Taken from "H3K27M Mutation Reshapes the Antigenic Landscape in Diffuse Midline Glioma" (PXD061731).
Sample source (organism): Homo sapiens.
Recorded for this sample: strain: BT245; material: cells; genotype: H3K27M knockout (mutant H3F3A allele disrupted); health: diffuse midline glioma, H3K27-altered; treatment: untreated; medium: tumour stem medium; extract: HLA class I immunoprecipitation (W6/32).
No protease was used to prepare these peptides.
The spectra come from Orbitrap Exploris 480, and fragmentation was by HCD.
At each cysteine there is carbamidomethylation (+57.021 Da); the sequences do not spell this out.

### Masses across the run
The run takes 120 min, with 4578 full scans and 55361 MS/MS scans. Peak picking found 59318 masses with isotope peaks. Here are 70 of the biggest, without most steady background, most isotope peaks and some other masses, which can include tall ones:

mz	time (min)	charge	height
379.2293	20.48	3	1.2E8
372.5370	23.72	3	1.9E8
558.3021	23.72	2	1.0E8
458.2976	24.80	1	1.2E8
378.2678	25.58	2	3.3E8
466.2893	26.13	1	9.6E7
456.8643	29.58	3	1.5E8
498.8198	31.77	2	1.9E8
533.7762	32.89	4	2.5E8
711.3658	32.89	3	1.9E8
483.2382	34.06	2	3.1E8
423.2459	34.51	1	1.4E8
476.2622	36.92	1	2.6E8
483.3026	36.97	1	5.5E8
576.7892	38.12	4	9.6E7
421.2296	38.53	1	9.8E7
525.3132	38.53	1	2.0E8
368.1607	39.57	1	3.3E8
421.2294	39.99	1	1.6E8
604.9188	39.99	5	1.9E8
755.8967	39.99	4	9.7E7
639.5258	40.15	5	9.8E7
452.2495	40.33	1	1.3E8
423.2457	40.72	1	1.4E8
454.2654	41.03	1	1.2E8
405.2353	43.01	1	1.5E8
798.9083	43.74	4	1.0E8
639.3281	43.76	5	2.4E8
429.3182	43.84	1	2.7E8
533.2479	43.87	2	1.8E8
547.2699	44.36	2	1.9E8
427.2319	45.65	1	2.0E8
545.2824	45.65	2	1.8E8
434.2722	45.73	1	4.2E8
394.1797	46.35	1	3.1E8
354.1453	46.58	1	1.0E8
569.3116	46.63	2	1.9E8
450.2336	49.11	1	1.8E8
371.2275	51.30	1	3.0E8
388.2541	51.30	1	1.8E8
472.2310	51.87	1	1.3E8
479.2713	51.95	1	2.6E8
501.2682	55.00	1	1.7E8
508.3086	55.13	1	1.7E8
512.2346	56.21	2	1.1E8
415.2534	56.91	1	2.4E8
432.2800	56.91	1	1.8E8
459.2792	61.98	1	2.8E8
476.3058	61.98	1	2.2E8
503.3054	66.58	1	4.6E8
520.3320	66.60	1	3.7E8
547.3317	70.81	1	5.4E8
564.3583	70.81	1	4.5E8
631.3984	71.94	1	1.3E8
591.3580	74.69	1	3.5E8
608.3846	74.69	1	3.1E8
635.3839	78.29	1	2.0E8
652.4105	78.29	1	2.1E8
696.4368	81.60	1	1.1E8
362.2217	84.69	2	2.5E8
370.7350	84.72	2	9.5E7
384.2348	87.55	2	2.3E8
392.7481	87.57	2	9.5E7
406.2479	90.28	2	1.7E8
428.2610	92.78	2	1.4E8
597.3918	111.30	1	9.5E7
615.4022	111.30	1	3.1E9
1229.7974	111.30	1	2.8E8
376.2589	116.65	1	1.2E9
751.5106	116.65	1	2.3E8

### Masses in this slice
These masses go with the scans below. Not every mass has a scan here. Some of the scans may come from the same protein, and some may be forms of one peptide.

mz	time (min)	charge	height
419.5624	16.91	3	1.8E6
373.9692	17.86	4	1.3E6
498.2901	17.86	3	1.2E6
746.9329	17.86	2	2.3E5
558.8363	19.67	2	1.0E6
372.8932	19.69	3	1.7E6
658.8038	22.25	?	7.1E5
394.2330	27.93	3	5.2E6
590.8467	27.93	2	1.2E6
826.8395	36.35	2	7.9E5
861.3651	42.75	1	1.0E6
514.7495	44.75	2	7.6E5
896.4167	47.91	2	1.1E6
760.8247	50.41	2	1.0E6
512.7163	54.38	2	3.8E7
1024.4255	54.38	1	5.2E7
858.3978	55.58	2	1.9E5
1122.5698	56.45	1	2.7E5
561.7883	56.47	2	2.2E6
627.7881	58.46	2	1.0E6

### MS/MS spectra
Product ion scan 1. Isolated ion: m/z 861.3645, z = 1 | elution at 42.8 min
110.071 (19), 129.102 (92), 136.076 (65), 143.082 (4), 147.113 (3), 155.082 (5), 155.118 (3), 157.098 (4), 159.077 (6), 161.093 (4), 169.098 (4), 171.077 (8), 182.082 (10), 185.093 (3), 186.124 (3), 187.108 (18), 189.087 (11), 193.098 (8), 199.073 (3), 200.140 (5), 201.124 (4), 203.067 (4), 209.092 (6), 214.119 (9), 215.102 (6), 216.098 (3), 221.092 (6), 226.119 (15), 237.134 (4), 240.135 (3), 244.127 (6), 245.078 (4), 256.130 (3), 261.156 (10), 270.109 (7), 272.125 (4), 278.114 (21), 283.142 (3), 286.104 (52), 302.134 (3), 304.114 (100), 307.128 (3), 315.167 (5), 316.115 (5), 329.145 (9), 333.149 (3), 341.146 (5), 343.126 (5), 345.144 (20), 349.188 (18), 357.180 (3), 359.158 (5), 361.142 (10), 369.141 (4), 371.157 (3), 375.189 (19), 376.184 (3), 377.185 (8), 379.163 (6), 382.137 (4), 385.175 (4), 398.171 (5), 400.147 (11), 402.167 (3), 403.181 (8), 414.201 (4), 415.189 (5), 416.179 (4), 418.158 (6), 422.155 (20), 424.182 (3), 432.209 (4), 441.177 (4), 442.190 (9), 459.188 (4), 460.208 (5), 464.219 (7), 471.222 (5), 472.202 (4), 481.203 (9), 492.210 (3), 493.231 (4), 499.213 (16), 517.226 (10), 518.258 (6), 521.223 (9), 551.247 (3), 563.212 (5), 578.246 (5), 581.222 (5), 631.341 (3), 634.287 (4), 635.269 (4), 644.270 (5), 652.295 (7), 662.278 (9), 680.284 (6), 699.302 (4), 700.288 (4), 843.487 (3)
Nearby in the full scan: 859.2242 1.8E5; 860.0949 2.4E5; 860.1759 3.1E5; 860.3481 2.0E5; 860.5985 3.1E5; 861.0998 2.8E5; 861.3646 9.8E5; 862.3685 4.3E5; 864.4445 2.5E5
Call: TSDVGGYY [0.99]
Peak labels: 136.076 (immonium Y), 161.093 (a2), 182.082 (y1), 189.087 (b2), 214.119 (VGG internal), 272.125 (DVG internal), 278.114 (GGY internal), 302.134 (SDV internal), 304.114 (b3), 329.145 (DVGG internal), 345.144 (y2), 359.158 (SDVG internal), 375.189 (a4), 377.185 (VGGY internal), 385.175 (b4-H2O), 402.167 (y3), 403.181 (b4), 432.209 (a5), 441.177 (y4-H2O), 442.190 (b5-H2O), 459.188 (y4), 460.208 (b5), 499.213 (b6-H2O), 517.226 (b6), 652.295 (a7), 662.278 (b7-H2O), 680.284 (b7)

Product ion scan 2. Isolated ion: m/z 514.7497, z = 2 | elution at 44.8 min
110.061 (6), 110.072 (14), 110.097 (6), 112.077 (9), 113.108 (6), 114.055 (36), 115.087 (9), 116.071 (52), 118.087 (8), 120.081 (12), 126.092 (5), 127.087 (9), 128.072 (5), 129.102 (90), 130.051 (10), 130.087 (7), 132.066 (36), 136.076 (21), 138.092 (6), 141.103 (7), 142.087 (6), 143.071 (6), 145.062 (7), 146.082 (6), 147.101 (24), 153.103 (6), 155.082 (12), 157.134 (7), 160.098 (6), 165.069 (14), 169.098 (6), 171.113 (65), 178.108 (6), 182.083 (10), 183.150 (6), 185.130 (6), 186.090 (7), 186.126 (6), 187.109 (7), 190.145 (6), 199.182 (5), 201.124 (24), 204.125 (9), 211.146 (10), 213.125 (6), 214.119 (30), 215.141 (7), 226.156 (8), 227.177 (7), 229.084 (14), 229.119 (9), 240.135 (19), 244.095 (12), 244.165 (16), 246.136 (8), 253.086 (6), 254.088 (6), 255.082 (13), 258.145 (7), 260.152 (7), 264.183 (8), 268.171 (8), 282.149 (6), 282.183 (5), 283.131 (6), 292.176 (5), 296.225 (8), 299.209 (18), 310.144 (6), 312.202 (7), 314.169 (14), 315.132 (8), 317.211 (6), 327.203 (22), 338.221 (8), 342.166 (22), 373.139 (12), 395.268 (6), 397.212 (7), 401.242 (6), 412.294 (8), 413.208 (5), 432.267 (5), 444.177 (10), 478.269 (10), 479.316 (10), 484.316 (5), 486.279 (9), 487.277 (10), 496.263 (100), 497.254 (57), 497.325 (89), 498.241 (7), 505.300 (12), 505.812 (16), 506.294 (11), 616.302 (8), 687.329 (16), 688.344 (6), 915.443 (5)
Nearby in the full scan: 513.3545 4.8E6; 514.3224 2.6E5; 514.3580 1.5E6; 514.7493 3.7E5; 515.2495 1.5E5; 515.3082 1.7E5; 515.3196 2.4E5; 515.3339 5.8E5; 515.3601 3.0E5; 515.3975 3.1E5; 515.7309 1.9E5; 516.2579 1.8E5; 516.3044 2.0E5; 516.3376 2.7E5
Call: [Acetyl]-ADLANEEKP [0.85]
Peak labels: 114.055 (b1), 116.071 (y1), 226.156 (y2-H2O), 229.084 (b2), 244.165 (y2), 314.169 (a3), 342.166 (b3), 413.208 (b4), 616.302 (y5), 687.329 (y6), 915.443 (y8)

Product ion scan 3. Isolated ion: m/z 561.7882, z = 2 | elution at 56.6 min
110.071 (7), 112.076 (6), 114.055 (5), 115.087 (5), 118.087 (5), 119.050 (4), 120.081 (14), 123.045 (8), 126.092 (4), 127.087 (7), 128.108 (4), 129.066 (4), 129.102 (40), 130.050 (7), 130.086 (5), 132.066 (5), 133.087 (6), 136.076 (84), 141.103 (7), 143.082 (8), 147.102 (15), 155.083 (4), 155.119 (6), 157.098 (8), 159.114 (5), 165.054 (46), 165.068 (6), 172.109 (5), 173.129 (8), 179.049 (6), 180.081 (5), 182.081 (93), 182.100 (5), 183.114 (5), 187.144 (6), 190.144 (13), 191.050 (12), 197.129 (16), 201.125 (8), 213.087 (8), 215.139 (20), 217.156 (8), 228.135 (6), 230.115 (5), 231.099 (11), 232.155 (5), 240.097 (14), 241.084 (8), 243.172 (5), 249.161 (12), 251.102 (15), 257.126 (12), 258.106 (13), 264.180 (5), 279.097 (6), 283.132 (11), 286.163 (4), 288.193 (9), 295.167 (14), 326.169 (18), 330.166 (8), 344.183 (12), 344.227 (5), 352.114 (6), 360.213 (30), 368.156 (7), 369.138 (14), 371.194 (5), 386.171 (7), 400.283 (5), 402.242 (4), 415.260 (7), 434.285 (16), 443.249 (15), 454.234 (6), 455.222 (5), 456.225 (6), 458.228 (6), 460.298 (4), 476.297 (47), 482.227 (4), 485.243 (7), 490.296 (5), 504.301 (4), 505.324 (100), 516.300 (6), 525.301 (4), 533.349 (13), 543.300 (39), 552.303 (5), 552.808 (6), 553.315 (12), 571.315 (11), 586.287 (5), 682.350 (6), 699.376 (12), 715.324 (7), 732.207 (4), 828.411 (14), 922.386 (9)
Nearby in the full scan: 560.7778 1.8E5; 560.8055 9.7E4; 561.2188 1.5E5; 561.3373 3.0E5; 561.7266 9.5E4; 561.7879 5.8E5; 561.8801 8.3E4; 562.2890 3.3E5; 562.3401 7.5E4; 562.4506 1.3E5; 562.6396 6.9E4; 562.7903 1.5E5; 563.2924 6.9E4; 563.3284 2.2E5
Call: QEISQELLY [0.99]
Peak labels: 136.076 (immonium Y), 182.081 (y1), 230.115 (a2), 240.097 (b2-H2O), 241.084 (b2-NH3), 258.106 (b2), 295.167 (y2), 330.166 (EIS internal), 371.194 (b3), 458.228 (b4), 586.287 (b5), 715.324 (b6), 828.411 (b7)

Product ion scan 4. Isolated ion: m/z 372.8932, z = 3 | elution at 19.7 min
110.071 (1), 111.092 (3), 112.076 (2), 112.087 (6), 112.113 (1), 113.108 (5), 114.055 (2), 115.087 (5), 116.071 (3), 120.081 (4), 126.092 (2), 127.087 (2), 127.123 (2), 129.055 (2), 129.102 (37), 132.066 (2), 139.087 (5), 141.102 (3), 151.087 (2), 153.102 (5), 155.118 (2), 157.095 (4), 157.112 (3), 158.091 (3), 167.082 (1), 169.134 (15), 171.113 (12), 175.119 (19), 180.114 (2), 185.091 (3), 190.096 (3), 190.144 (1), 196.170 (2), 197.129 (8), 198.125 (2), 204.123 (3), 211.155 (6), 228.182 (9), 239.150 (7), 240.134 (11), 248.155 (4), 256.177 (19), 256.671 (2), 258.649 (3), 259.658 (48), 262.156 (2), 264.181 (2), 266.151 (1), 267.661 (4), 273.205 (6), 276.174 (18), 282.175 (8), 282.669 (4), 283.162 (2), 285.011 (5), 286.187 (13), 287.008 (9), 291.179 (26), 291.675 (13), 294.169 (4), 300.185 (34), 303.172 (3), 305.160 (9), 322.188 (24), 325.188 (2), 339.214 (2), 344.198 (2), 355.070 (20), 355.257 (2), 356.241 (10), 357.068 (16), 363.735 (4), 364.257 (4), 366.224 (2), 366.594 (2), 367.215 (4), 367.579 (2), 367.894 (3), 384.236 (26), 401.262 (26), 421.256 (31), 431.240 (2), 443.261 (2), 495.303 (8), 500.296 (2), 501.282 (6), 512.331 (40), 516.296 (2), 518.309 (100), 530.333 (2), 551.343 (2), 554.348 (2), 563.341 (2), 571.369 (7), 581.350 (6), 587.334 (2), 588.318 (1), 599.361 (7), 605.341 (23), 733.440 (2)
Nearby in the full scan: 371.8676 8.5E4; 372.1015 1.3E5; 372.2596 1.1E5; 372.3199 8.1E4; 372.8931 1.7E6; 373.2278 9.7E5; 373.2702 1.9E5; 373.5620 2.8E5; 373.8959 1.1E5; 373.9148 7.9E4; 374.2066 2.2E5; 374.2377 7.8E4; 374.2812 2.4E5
Call: RVQKSPVFR [0.99]
Peak labels: 112.087 (immonium R-NH3), 120.081 (immonium F), 158.091 (y1-NH3), 167.082 (SP-H2O internal), 169.134 (PV-CO internal), 175.119 (y1), 185.091 (SP internal), 197.129 (PV internal), 228.182 (a2), 239.150 (b2-NH3), 248.155 (b4-NH3++), 256.177 (b2), 256.671 (b4++), 259.658 (y4++), 291.179 (b5-H2O++), 291.675 (b5-NH3++), 294.169 (y5-H2O++), 300.185 (b5++), 303.172 (y5++), 305.160 (y2-NH3), 322.188 (y2), 344.198 (PVF internal), 356.241 (a3), 366.224 (b3-H2O), 384.236 (b3), 421.256 (y3), 443.261 (VQKS internal), 495.303 (b4-NH3), 500.296 (y4-H2O), 501.282 (y4-NH3), 512.331 (b4), 518.309 (y4), 571.369 (a5), 581.350 (b5-H2O), 587.334 (y5-H2O), 588.318 (y5-NH3), 599.361 (b5), 605.341 (y5), 733.440 (y6)

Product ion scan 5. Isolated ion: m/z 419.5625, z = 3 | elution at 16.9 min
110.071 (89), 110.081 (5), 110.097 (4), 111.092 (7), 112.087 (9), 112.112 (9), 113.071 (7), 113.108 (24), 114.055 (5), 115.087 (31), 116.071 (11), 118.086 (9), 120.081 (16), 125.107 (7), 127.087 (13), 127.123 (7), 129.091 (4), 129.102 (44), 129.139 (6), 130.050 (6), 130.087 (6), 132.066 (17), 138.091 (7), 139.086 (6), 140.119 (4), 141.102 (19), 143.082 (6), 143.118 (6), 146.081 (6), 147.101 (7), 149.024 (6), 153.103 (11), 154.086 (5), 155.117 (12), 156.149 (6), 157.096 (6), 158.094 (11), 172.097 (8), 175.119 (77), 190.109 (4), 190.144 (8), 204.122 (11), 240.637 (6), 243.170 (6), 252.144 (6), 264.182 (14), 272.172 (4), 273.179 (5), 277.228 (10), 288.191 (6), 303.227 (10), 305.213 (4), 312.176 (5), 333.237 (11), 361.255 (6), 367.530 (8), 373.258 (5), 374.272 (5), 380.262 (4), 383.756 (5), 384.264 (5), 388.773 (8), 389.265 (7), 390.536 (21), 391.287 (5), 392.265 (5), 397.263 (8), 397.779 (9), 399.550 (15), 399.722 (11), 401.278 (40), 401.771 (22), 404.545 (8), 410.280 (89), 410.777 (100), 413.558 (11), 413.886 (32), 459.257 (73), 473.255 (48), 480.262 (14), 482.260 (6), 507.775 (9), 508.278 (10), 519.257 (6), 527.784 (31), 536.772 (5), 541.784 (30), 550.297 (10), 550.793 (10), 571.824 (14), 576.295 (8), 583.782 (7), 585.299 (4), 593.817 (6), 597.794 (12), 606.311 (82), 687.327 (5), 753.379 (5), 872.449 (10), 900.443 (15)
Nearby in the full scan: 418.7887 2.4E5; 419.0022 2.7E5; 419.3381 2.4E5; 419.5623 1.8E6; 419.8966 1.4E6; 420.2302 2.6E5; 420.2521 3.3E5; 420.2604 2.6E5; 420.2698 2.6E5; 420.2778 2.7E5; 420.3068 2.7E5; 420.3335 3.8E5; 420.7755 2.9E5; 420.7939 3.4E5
Call: not identified

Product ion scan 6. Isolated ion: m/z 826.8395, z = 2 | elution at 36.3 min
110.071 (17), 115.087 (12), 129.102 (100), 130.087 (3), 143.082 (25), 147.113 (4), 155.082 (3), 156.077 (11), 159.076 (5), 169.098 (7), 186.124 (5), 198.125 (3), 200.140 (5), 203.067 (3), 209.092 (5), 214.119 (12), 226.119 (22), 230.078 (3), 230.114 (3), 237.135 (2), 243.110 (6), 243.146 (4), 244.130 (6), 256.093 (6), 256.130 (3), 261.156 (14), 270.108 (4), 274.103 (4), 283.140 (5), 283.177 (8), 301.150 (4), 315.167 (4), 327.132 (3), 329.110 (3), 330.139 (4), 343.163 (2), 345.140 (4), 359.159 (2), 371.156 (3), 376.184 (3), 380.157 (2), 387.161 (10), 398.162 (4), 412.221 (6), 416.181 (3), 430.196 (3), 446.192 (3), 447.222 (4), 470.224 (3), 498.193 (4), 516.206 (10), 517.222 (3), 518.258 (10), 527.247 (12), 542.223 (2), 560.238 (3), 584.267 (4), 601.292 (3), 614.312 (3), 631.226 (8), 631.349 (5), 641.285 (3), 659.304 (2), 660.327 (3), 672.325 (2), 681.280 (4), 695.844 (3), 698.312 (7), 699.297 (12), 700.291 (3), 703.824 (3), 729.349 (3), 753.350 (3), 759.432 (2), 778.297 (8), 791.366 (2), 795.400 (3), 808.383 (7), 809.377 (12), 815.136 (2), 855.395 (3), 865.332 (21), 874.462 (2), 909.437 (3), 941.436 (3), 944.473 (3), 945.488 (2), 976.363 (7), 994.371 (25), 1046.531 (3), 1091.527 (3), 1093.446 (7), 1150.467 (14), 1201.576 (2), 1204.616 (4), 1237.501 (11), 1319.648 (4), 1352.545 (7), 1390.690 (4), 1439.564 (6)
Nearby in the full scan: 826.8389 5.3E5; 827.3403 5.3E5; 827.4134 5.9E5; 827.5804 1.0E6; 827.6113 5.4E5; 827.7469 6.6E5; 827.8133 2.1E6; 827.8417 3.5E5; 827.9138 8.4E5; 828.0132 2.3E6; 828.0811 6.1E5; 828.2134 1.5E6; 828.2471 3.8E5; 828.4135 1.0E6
Call: AAASDSGVESFDEGSSH [0.99]
Peak labels: 110.071 (immonium H), 115.087 (a2), 143.082 (b2), 156.077 (y1), 186.124 (a3), 214.119 (b3), 226.119 (SGV-H2O internal), 230.114 (AAS internal), 243.110 (y2), 244.130 (SGV internal), 256.093 (ASD-H2O internal), 274.103 (ASD internal), 283.140 (b4-H2O), 301.150 (b4), 330.139 (y3), 345.140 (AASD internal), 359.159 (DSGV internal), 387.161 (y4), 398.162 (b5-H2O), 416.181 (b5), 498.193 (y5-H2O), 516.206 (y5), 542.223 (b7-H2O), 560.238 (b7), 631.226 (y6), 641.285 (b8-H2O), 659.304 (b8), 778.297 (y7), 865.332 (y8), 976.363 (y9-H2O), 994.371 (y9), 1093.446 (y10), 1150.467 (y11), 1237.501 (y12), 1352.545 (y13), 1439.564 (y14)

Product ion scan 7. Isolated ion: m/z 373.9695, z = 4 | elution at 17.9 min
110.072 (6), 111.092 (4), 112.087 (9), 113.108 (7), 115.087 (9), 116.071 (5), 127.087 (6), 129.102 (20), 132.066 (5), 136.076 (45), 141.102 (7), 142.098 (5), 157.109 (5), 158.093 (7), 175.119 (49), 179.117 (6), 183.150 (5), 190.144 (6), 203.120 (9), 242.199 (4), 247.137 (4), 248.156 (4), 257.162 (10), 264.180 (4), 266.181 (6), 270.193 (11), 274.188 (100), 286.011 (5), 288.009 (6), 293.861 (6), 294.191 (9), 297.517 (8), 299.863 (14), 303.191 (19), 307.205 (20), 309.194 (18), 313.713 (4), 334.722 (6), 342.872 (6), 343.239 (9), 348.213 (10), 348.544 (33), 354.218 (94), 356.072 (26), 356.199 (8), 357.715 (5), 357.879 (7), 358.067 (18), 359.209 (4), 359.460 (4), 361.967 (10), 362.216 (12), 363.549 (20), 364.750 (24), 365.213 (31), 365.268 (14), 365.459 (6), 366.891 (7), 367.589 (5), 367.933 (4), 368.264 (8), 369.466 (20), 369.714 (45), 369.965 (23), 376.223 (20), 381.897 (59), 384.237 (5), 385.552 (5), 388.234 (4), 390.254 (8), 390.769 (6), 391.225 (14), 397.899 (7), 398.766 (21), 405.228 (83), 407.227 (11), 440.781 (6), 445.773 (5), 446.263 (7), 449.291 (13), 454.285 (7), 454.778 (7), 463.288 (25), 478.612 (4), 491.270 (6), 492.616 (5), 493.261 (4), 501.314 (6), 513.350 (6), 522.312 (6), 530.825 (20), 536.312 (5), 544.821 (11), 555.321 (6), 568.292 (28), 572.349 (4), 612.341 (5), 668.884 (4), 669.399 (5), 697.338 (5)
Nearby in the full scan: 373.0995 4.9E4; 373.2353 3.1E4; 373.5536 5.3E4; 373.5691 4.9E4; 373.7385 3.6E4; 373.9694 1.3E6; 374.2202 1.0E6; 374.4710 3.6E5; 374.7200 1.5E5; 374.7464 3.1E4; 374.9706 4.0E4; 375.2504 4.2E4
Call: RLNKRKEYMVR [0.99]
Peak labels: 112.087 (immonium R-NH3), 127.087 (b2-NH3++), 136.076 (immonium Y), 157.109 (y1-H2O), 158.093 (y1-NH3), 175.119 (y1), 203.120 (y3++), 242.199 (a2), 248.156 (b4-NH3++), 257.162 (y2-NH3), 266.181 (b6+++), 270.193 (b2), 274.188 (y2), 309.194 (b7+++), 334.722 (b5++), 363.549 (b8+++), 369.466 (precursor-H2O++++), 369.714 (precursor-NH3++++), 369.965 (precursor-NH3++++ isotope), 384.237 (b3), 390.254 (b6-NH3++), 398.766 (b6++), 405.228 (y3), 407.227 (b9+++), 446.263 (y10+++), 454.285 (b7-H2O++), 454.778 (b7-NH3++), 463.288 (b7++), 491.270 (y7++), 536.312 (b8-NH3++), 544.821 (b8++), 555.321 (y8++), 568.292 (y4), 612.341 (y9++), 668.884 (y10++), 697.338 (y5)

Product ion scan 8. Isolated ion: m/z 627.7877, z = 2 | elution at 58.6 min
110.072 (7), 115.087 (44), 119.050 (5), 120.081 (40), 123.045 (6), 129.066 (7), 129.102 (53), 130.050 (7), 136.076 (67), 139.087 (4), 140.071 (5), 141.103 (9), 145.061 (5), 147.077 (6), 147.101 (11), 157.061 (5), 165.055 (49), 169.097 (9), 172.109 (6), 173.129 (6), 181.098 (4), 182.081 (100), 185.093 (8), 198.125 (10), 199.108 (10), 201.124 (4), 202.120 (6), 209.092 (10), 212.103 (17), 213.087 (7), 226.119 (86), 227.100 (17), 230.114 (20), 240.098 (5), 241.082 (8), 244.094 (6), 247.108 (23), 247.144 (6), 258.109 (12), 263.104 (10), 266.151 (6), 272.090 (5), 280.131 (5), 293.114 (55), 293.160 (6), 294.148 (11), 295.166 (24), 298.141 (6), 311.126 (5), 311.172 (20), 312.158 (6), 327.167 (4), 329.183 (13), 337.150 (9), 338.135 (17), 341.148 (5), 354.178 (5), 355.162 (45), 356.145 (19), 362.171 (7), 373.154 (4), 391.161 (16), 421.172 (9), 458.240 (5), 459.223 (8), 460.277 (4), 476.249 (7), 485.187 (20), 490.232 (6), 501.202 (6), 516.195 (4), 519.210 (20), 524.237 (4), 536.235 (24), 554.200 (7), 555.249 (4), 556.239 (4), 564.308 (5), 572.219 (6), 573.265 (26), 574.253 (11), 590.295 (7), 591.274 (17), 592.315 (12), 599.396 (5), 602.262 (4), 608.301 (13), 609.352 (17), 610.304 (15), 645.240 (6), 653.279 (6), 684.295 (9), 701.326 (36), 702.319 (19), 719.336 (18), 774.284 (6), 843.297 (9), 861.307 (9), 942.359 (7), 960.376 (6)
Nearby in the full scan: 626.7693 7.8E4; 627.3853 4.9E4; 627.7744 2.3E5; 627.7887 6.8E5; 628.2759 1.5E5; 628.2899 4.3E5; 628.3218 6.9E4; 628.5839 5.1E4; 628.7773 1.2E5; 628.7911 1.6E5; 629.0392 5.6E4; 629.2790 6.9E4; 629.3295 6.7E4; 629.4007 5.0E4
Call: QTVFDQPQEY [0.99]
Peak labels: 120.081 (immonium F), 136.076 (immonium Y), 182.081 (y1), 202.120 (a2), 212.103 (b2-H2O), 213.087 (b2-NH3), 230.114 (b2), 293.114 (y2-H2O), 311.126 (y2), 311.172 (b3-H2O), 312.158 (b3-NH3), 329.183 (b3), 337.150 (PQE-H2O internal), 341.148 (DQP internal), 354.178 (QPQ internal), 355.162 (PQE internal), 362.171 (VFD internal), 391.161 (FDQ internal), 421.172 (y3-H2O), 458.240 (b4-H2O), 459.223 (b4-NH3), 476.249 (b4), 490.232 (VFDQ internal), 519.210 (y4-NH3), 536.235 (y4), 573.265 (b5-H2O), 574.253 (b5-NH3), 591.274 (b5), 701.326 (b6-H2O), 702.319 (b6-NH3), 719.336 (b6)
Likely interfering peptide: SSDPEEESVLY, charge 2, m/z 627.77; its peaks: 295.166 (y2), 516.195 (b5), 610.304 (y5), 645.240 (b6), 774.284 (b7), 861.307 (b8), 960.376 (b9)

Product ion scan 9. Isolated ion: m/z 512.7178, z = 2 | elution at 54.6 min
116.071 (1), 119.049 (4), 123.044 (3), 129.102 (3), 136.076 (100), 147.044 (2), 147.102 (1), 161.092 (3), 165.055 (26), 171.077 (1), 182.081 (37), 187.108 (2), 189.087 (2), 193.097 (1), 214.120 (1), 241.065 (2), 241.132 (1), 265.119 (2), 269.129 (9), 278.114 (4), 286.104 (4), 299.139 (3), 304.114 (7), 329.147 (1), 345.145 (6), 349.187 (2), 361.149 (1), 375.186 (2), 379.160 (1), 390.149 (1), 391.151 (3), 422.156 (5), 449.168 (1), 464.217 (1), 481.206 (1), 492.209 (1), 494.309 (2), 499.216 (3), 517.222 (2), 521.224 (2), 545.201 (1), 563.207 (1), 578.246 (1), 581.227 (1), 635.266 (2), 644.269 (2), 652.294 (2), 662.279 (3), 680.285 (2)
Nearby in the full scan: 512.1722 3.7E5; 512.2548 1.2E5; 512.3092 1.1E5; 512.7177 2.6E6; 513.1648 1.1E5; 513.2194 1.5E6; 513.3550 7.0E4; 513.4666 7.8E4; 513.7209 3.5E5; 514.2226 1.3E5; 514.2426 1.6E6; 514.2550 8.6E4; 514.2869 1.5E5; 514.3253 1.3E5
Compared with scan 1, this peptide measures about 163.06 Da heavier. The peaks in common include scan 1's b2, b3, b6, b7, y1 and y2.
Call: TSDVGGYYY [0.99]
Peak labels: 136.076 (immonium Y), 161.092 (a2), 171.077 (b2-H2O), 182.081 (y1), 189.087 (b2), 214.120 (VGG internal), 278.114 (GGY internal), 286.104 (b3-H2O), 304.114 (b3), 329.147 (DVGG internal), 345.145 (y2), 499.216 (b6-H2O), 517.222 (b6), 652.294 (a7), 662.279 (b7-H2O), 680.285 (b7)

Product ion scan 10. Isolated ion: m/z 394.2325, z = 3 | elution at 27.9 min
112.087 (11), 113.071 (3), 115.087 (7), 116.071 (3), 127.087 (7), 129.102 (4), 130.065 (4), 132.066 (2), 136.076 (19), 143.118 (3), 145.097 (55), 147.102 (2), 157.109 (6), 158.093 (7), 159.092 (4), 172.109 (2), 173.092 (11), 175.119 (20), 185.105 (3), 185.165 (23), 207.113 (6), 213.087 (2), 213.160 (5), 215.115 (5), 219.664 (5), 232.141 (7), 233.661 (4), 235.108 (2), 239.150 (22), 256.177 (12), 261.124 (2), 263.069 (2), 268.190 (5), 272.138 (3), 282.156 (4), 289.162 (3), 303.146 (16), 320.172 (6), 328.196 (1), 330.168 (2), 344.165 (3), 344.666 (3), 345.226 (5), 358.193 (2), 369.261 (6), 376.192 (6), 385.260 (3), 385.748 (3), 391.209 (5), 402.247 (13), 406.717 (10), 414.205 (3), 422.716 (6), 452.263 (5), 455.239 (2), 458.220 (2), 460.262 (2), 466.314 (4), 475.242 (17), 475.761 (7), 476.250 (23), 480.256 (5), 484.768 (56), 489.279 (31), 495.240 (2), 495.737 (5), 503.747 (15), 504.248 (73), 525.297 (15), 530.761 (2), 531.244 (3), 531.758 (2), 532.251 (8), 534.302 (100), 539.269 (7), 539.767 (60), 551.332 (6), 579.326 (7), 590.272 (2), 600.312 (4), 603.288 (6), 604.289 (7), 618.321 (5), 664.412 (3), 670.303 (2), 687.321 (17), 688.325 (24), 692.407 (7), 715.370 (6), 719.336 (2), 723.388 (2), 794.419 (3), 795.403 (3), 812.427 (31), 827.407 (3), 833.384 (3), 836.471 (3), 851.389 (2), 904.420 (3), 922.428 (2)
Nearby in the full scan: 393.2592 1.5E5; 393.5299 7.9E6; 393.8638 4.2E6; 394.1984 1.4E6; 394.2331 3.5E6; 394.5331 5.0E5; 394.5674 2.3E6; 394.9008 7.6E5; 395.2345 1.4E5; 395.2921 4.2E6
Call: IVRPPESGLGR [0.99]
Peak labels: 112.087 (immonium R-NH3), 157.109 (y1-H2O), 158.093 (y1-NH3), 175.119 (y1), 185.165 (a2), 213.160 (b2), 215.115 (y2-NH3), 232.141 (y2), 233.661 (b4++), 256.177 (VR internal), 328.196 (y3-NH3), 345.226 (y3), 358.193 (y7++), 369.261 (b3), 402.247 (y4), 406.717 (y8++), 466.314 (b4), 475.761 (y9-H2O++), 476.250 (y9-NH3++), 480.256 (RPPE internal), 484.768 (y9++), 489.279 (y5), 525.297 (y10-H2O++), 534.302 (y10++), 600.312 (y6-H2O), 618.321 (y6), 664.412 (a6), 692.407 (b6), 715.370 (y7), 794.419 (y8-H2O), 795.403 (y8-NH3), 812.427 (y8), 836.471 (b8)

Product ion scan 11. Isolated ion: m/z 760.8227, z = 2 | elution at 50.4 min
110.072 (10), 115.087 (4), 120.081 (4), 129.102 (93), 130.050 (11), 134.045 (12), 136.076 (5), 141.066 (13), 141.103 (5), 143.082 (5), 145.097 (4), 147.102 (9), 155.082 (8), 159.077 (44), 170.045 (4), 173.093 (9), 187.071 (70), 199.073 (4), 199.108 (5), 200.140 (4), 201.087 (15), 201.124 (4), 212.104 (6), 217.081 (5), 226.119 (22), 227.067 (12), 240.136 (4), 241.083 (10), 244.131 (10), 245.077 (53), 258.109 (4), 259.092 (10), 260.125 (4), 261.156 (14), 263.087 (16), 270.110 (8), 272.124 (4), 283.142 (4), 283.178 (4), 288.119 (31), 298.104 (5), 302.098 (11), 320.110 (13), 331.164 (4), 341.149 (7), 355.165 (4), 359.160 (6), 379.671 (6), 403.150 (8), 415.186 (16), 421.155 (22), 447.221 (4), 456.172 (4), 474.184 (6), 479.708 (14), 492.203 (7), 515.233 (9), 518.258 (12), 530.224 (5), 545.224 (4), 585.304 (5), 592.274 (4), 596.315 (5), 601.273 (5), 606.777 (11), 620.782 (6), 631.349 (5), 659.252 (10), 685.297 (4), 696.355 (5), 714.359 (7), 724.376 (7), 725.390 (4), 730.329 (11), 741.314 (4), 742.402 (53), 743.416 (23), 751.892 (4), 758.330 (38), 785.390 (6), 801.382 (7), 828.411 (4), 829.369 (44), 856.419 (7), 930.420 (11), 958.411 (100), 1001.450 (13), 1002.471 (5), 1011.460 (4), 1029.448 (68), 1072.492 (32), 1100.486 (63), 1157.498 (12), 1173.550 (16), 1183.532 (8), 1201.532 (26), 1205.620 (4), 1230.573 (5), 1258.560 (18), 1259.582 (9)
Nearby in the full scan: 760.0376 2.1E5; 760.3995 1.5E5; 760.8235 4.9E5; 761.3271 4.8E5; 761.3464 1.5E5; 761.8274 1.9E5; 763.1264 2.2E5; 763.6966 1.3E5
Call: [Acetyl]-SDEREVAEAATGED [0.99]
Peak labels: 115.087 (AA-CO internal), 130.050 (b1), 134.045 (y1), 141.066 (TG-H2O internal), 143.082 (AA internal), 145.097 (AT-CO internal), 155.082 (AT-H2O internal), 159.077 (TG internal), 173.093 (AT internal), 187.071 (GE internal), 201.087 (AE internal), 217.081 (a2), 226.119 (AAT-H2O internal), 227.067 (b2-H2O), 244.131 (AAT internal), 245.077 (b2), 263.087 (y2), 270.110 (TGE-H2O internal), 272.124 (AEA internal), 288.119 (TGE internal), 302.098 (y3-H2O), 320.110 (y3), 403.150 (y4-H2O), 415.186 (b7++), 421.155 (y4), 474.184 (y5-H2O), 479.708 (b8++), 515.233 (b9++), 530.224 (b4), 545.224 (y6-H2O), 592.274 (b11-H2O++), 601.273 (b11++), 620.782 (b12-H2O++), 685.297 (b13-H2O++), 741.314 (b6-NH3), 758.330 (b6), 829.369 (b7), 930.420 (a8), 958.411 (b8), 1001.450 (a9), 1029.448 (b9), 1072.492 (a10), 1100.486 (b10), 1183.532 (b11-H2O), 1201.532 (b11), 1258.560 (b12)

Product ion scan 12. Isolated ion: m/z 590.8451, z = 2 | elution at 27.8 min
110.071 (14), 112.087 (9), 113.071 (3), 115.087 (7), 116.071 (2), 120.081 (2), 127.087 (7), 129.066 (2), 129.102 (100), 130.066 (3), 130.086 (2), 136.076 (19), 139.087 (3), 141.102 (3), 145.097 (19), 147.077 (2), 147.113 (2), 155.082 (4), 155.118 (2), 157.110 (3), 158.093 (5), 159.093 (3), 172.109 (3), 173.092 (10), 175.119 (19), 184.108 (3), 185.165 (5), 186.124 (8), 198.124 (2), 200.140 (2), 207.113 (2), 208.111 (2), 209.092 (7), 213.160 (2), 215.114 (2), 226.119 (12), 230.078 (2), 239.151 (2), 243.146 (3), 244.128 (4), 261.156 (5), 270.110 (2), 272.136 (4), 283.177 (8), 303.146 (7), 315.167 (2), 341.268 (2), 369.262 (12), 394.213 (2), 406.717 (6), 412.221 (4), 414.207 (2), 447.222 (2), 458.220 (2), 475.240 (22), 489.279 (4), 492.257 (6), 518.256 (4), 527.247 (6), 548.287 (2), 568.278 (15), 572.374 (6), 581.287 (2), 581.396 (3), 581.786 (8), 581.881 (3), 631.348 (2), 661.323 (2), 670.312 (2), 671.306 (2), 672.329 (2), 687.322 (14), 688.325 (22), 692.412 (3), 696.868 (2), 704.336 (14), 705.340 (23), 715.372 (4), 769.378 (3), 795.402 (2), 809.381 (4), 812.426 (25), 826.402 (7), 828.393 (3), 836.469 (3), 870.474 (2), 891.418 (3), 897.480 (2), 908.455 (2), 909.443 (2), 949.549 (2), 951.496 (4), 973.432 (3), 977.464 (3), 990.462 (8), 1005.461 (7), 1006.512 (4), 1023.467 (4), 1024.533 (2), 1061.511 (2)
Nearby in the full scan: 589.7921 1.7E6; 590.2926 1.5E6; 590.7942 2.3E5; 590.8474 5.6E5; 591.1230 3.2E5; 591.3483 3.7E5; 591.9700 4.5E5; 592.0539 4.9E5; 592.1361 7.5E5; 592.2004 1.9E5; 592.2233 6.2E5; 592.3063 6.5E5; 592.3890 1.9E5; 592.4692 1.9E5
Same neutral mass as scan 10, in a different charge state and at about the same time. Recurring here: scan 10's b3, b6, b8, y1, y5, y7, y8 and y8++.
Call: IVRPPESGLGR [0.99]
Peak labels: 112.087 (immonium R-NH3), 157.110 (y1-H2O), 158.093 (y1-NH3), 175.119 (y1), 185.165 (a2), 213.160 (b2), 215.114 (y2-NH3), 341.268 (a3), 369.262 (b3), 406.717 (y8++), 489.279 (y5), 692.412 (b6), 715.372 (y7), 795.402 (y8-NH3), 812.426 (y8), 836.469 (b8), 949.549 (b9), 951.496 (y9-NH3)
Likely interfering peptide: TAYRPDWNR, charge 2, m/z 589.79; its peaks: 173.092 (b2), 475.240 (y3), 492.257 (b4), 687.322 (y5), 704.336 (b6)

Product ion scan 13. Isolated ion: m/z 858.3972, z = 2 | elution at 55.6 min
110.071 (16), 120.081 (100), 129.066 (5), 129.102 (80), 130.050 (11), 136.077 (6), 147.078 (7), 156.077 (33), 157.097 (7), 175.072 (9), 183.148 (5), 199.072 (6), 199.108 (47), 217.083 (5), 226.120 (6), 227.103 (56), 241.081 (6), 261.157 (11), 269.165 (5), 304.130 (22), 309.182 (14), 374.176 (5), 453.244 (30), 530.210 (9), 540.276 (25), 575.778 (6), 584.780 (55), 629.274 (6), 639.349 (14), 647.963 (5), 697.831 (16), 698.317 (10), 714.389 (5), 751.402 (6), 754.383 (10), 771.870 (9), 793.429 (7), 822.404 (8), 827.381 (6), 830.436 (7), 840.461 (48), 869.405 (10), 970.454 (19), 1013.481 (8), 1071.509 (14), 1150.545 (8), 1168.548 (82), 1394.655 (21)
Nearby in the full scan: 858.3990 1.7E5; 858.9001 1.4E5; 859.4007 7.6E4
Call: SSFPEPTTDDVSPSLH [0.99]
Peak labels: 110.071 (immonium H), 120.081 (immonium F), 147.078 (a2), 156.077 (y1), 175.072 (b2), 199.072 (TD-H2O internal), 199.108 (PT internal), 217.083 (TD internal), 227.103 (PE internal), 269.165 (y2), 304.130 (b3-H2O), 374.176 (FPE internal), 453.244 (y4), 530.210 (PTTDD internal), 540.276 (y5), 575.778 (y11-H2O++), 584.780 (y11++), 639.349 (y6), 697.831 (y13++), 754.383 (y7), 869.405 (y8), 970.454 (y9), 1071.509 (y10), 1150.545 (y11-H2O), 1168.548 (y11), 1394.655 (y13)

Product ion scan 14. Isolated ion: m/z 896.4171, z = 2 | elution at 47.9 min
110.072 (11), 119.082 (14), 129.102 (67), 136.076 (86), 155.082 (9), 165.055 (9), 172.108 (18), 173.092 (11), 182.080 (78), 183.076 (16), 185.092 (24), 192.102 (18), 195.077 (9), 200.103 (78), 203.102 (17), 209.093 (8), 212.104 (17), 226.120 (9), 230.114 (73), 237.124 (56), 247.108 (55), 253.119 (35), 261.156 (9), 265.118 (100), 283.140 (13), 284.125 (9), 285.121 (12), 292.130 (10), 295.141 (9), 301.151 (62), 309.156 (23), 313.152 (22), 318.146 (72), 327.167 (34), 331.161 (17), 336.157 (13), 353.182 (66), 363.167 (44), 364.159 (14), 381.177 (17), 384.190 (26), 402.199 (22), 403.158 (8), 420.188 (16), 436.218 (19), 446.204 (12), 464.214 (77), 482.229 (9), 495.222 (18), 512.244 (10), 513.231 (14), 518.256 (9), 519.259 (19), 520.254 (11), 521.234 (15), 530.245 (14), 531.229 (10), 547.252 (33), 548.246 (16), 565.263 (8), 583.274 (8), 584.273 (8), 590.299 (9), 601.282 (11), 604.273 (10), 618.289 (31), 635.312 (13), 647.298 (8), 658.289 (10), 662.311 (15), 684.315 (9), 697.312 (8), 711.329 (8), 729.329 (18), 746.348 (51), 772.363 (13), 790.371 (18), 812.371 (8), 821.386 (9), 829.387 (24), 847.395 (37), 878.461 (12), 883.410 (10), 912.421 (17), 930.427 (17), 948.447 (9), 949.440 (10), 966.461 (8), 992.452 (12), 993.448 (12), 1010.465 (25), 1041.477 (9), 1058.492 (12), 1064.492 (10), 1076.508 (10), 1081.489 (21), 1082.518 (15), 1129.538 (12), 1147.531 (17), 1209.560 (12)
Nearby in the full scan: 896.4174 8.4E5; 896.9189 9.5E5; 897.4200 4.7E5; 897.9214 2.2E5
Call: YTAQPTQGYAQTTQAY [0.99]
Peak labels: 136.076 (immonium Y), 182.080 (y1), 237.124 (a2), 247.108 (b2-H2O), 253.119 (y2), 265.118 (b2), 283.140 (TAQ-H2O internal), 292.130 (GYA internal), 301.151 (TAQ internal), 309.156 (QPT-H2O internal), 313.152 (QTT-H2O internal), 318.146 (b3-H2O), 327.167 (QPT internal), 331.161 (QTT internal), 336.157 (b3), 363.167 (y3-H2O), 381.177 (y3), 384.190 (PTQG internal), 402.199 (AQTT internal), 420.188 (QGYA internal), 436.218 (a4), 446.204 (b4-H2O), 464.214 (b4), 482.229 (y4), 547.252 (PTQGY internal), 565.263 (y5-H2O), 583.274 (y5), 618.289 (PTQGYA internal), 662.311 (b6), 711.329 (y6), 772.363 (b7-H2O), 790.371 (b7), 829.387 (b8-H2O), 847.395 (b8), 992.452 (b9-H2O), 993.448 (b9-NH3), 1010.465 (b9), 1081.489 (b10), 1209.560 (b11)

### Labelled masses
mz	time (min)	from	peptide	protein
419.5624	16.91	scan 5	no label	-
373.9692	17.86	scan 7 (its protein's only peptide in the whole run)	RLNKRKEYMVR	RNASEK (rests on one peptide)
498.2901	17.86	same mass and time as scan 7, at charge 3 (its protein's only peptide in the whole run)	RLNKRKEYMVR	RNASEK (rests on one peptide)
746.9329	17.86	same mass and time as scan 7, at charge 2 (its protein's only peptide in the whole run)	RLNKRKEYMVR	RNASEK (rests on one peptide)
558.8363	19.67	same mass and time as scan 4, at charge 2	RVQKSPVFR	DNAJA3
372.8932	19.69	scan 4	RVQKSPVFR	DNAJA3
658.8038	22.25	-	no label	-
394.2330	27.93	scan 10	IVRPPESGLGR	EPS8
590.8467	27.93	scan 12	IVRPPESGLGR	EPS8
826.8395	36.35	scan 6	AAASDSGVESFDEGSSH	EPS8
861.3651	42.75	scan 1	TSDVGGYY	MAP1B
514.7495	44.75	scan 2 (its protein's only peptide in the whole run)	[Acetyl]-ADLANEEKP	RANBP3 (rests on one peptide)
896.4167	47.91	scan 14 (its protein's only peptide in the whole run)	YTAQPTQGYAQTTQAY	EWSR1 (rests on one peptide)
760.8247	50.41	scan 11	[Acetyl]-SDEREVAEAATGED	VAT1
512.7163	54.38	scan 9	TSDVGGYYY	MAP1B
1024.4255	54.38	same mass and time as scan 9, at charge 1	TSDVGGYYY	MAP1B
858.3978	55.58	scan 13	SSFPEPTTDDVSPSLH	MAP1B
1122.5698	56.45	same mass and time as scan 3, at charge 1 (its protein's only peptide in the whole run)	QEISQELLY	AGO4 (rests on one peptide)
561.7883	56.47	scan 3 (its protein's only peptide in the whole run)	QEISQELLY	AGO4 (rests on one peptide)
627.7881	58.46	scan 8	QTVFDQPQEY	DNAJA3

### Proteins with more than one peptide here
- Scans 1, 9 and 13: 3 peptides of Microtubule-associated protein 1B (MAP1B, P46821). These scans cover residues 1560-1575 and 1898-1906 of its 2468 residues.
- Scans 4 and 8: 2 peptides of DnaJ homolog subfamily A member 3, mitochondrial (DNAJA3, Q96EY1). These scans cover residues 202-211 and 332-340 of its 480 residues.
- Scans 6, 10 and 12: 2 peptides of Epidermal growth factor receptor kinase substrate 8 (EPS8, Q12929). These scans cover residues 587-597 and 806-822 of its 822 residues.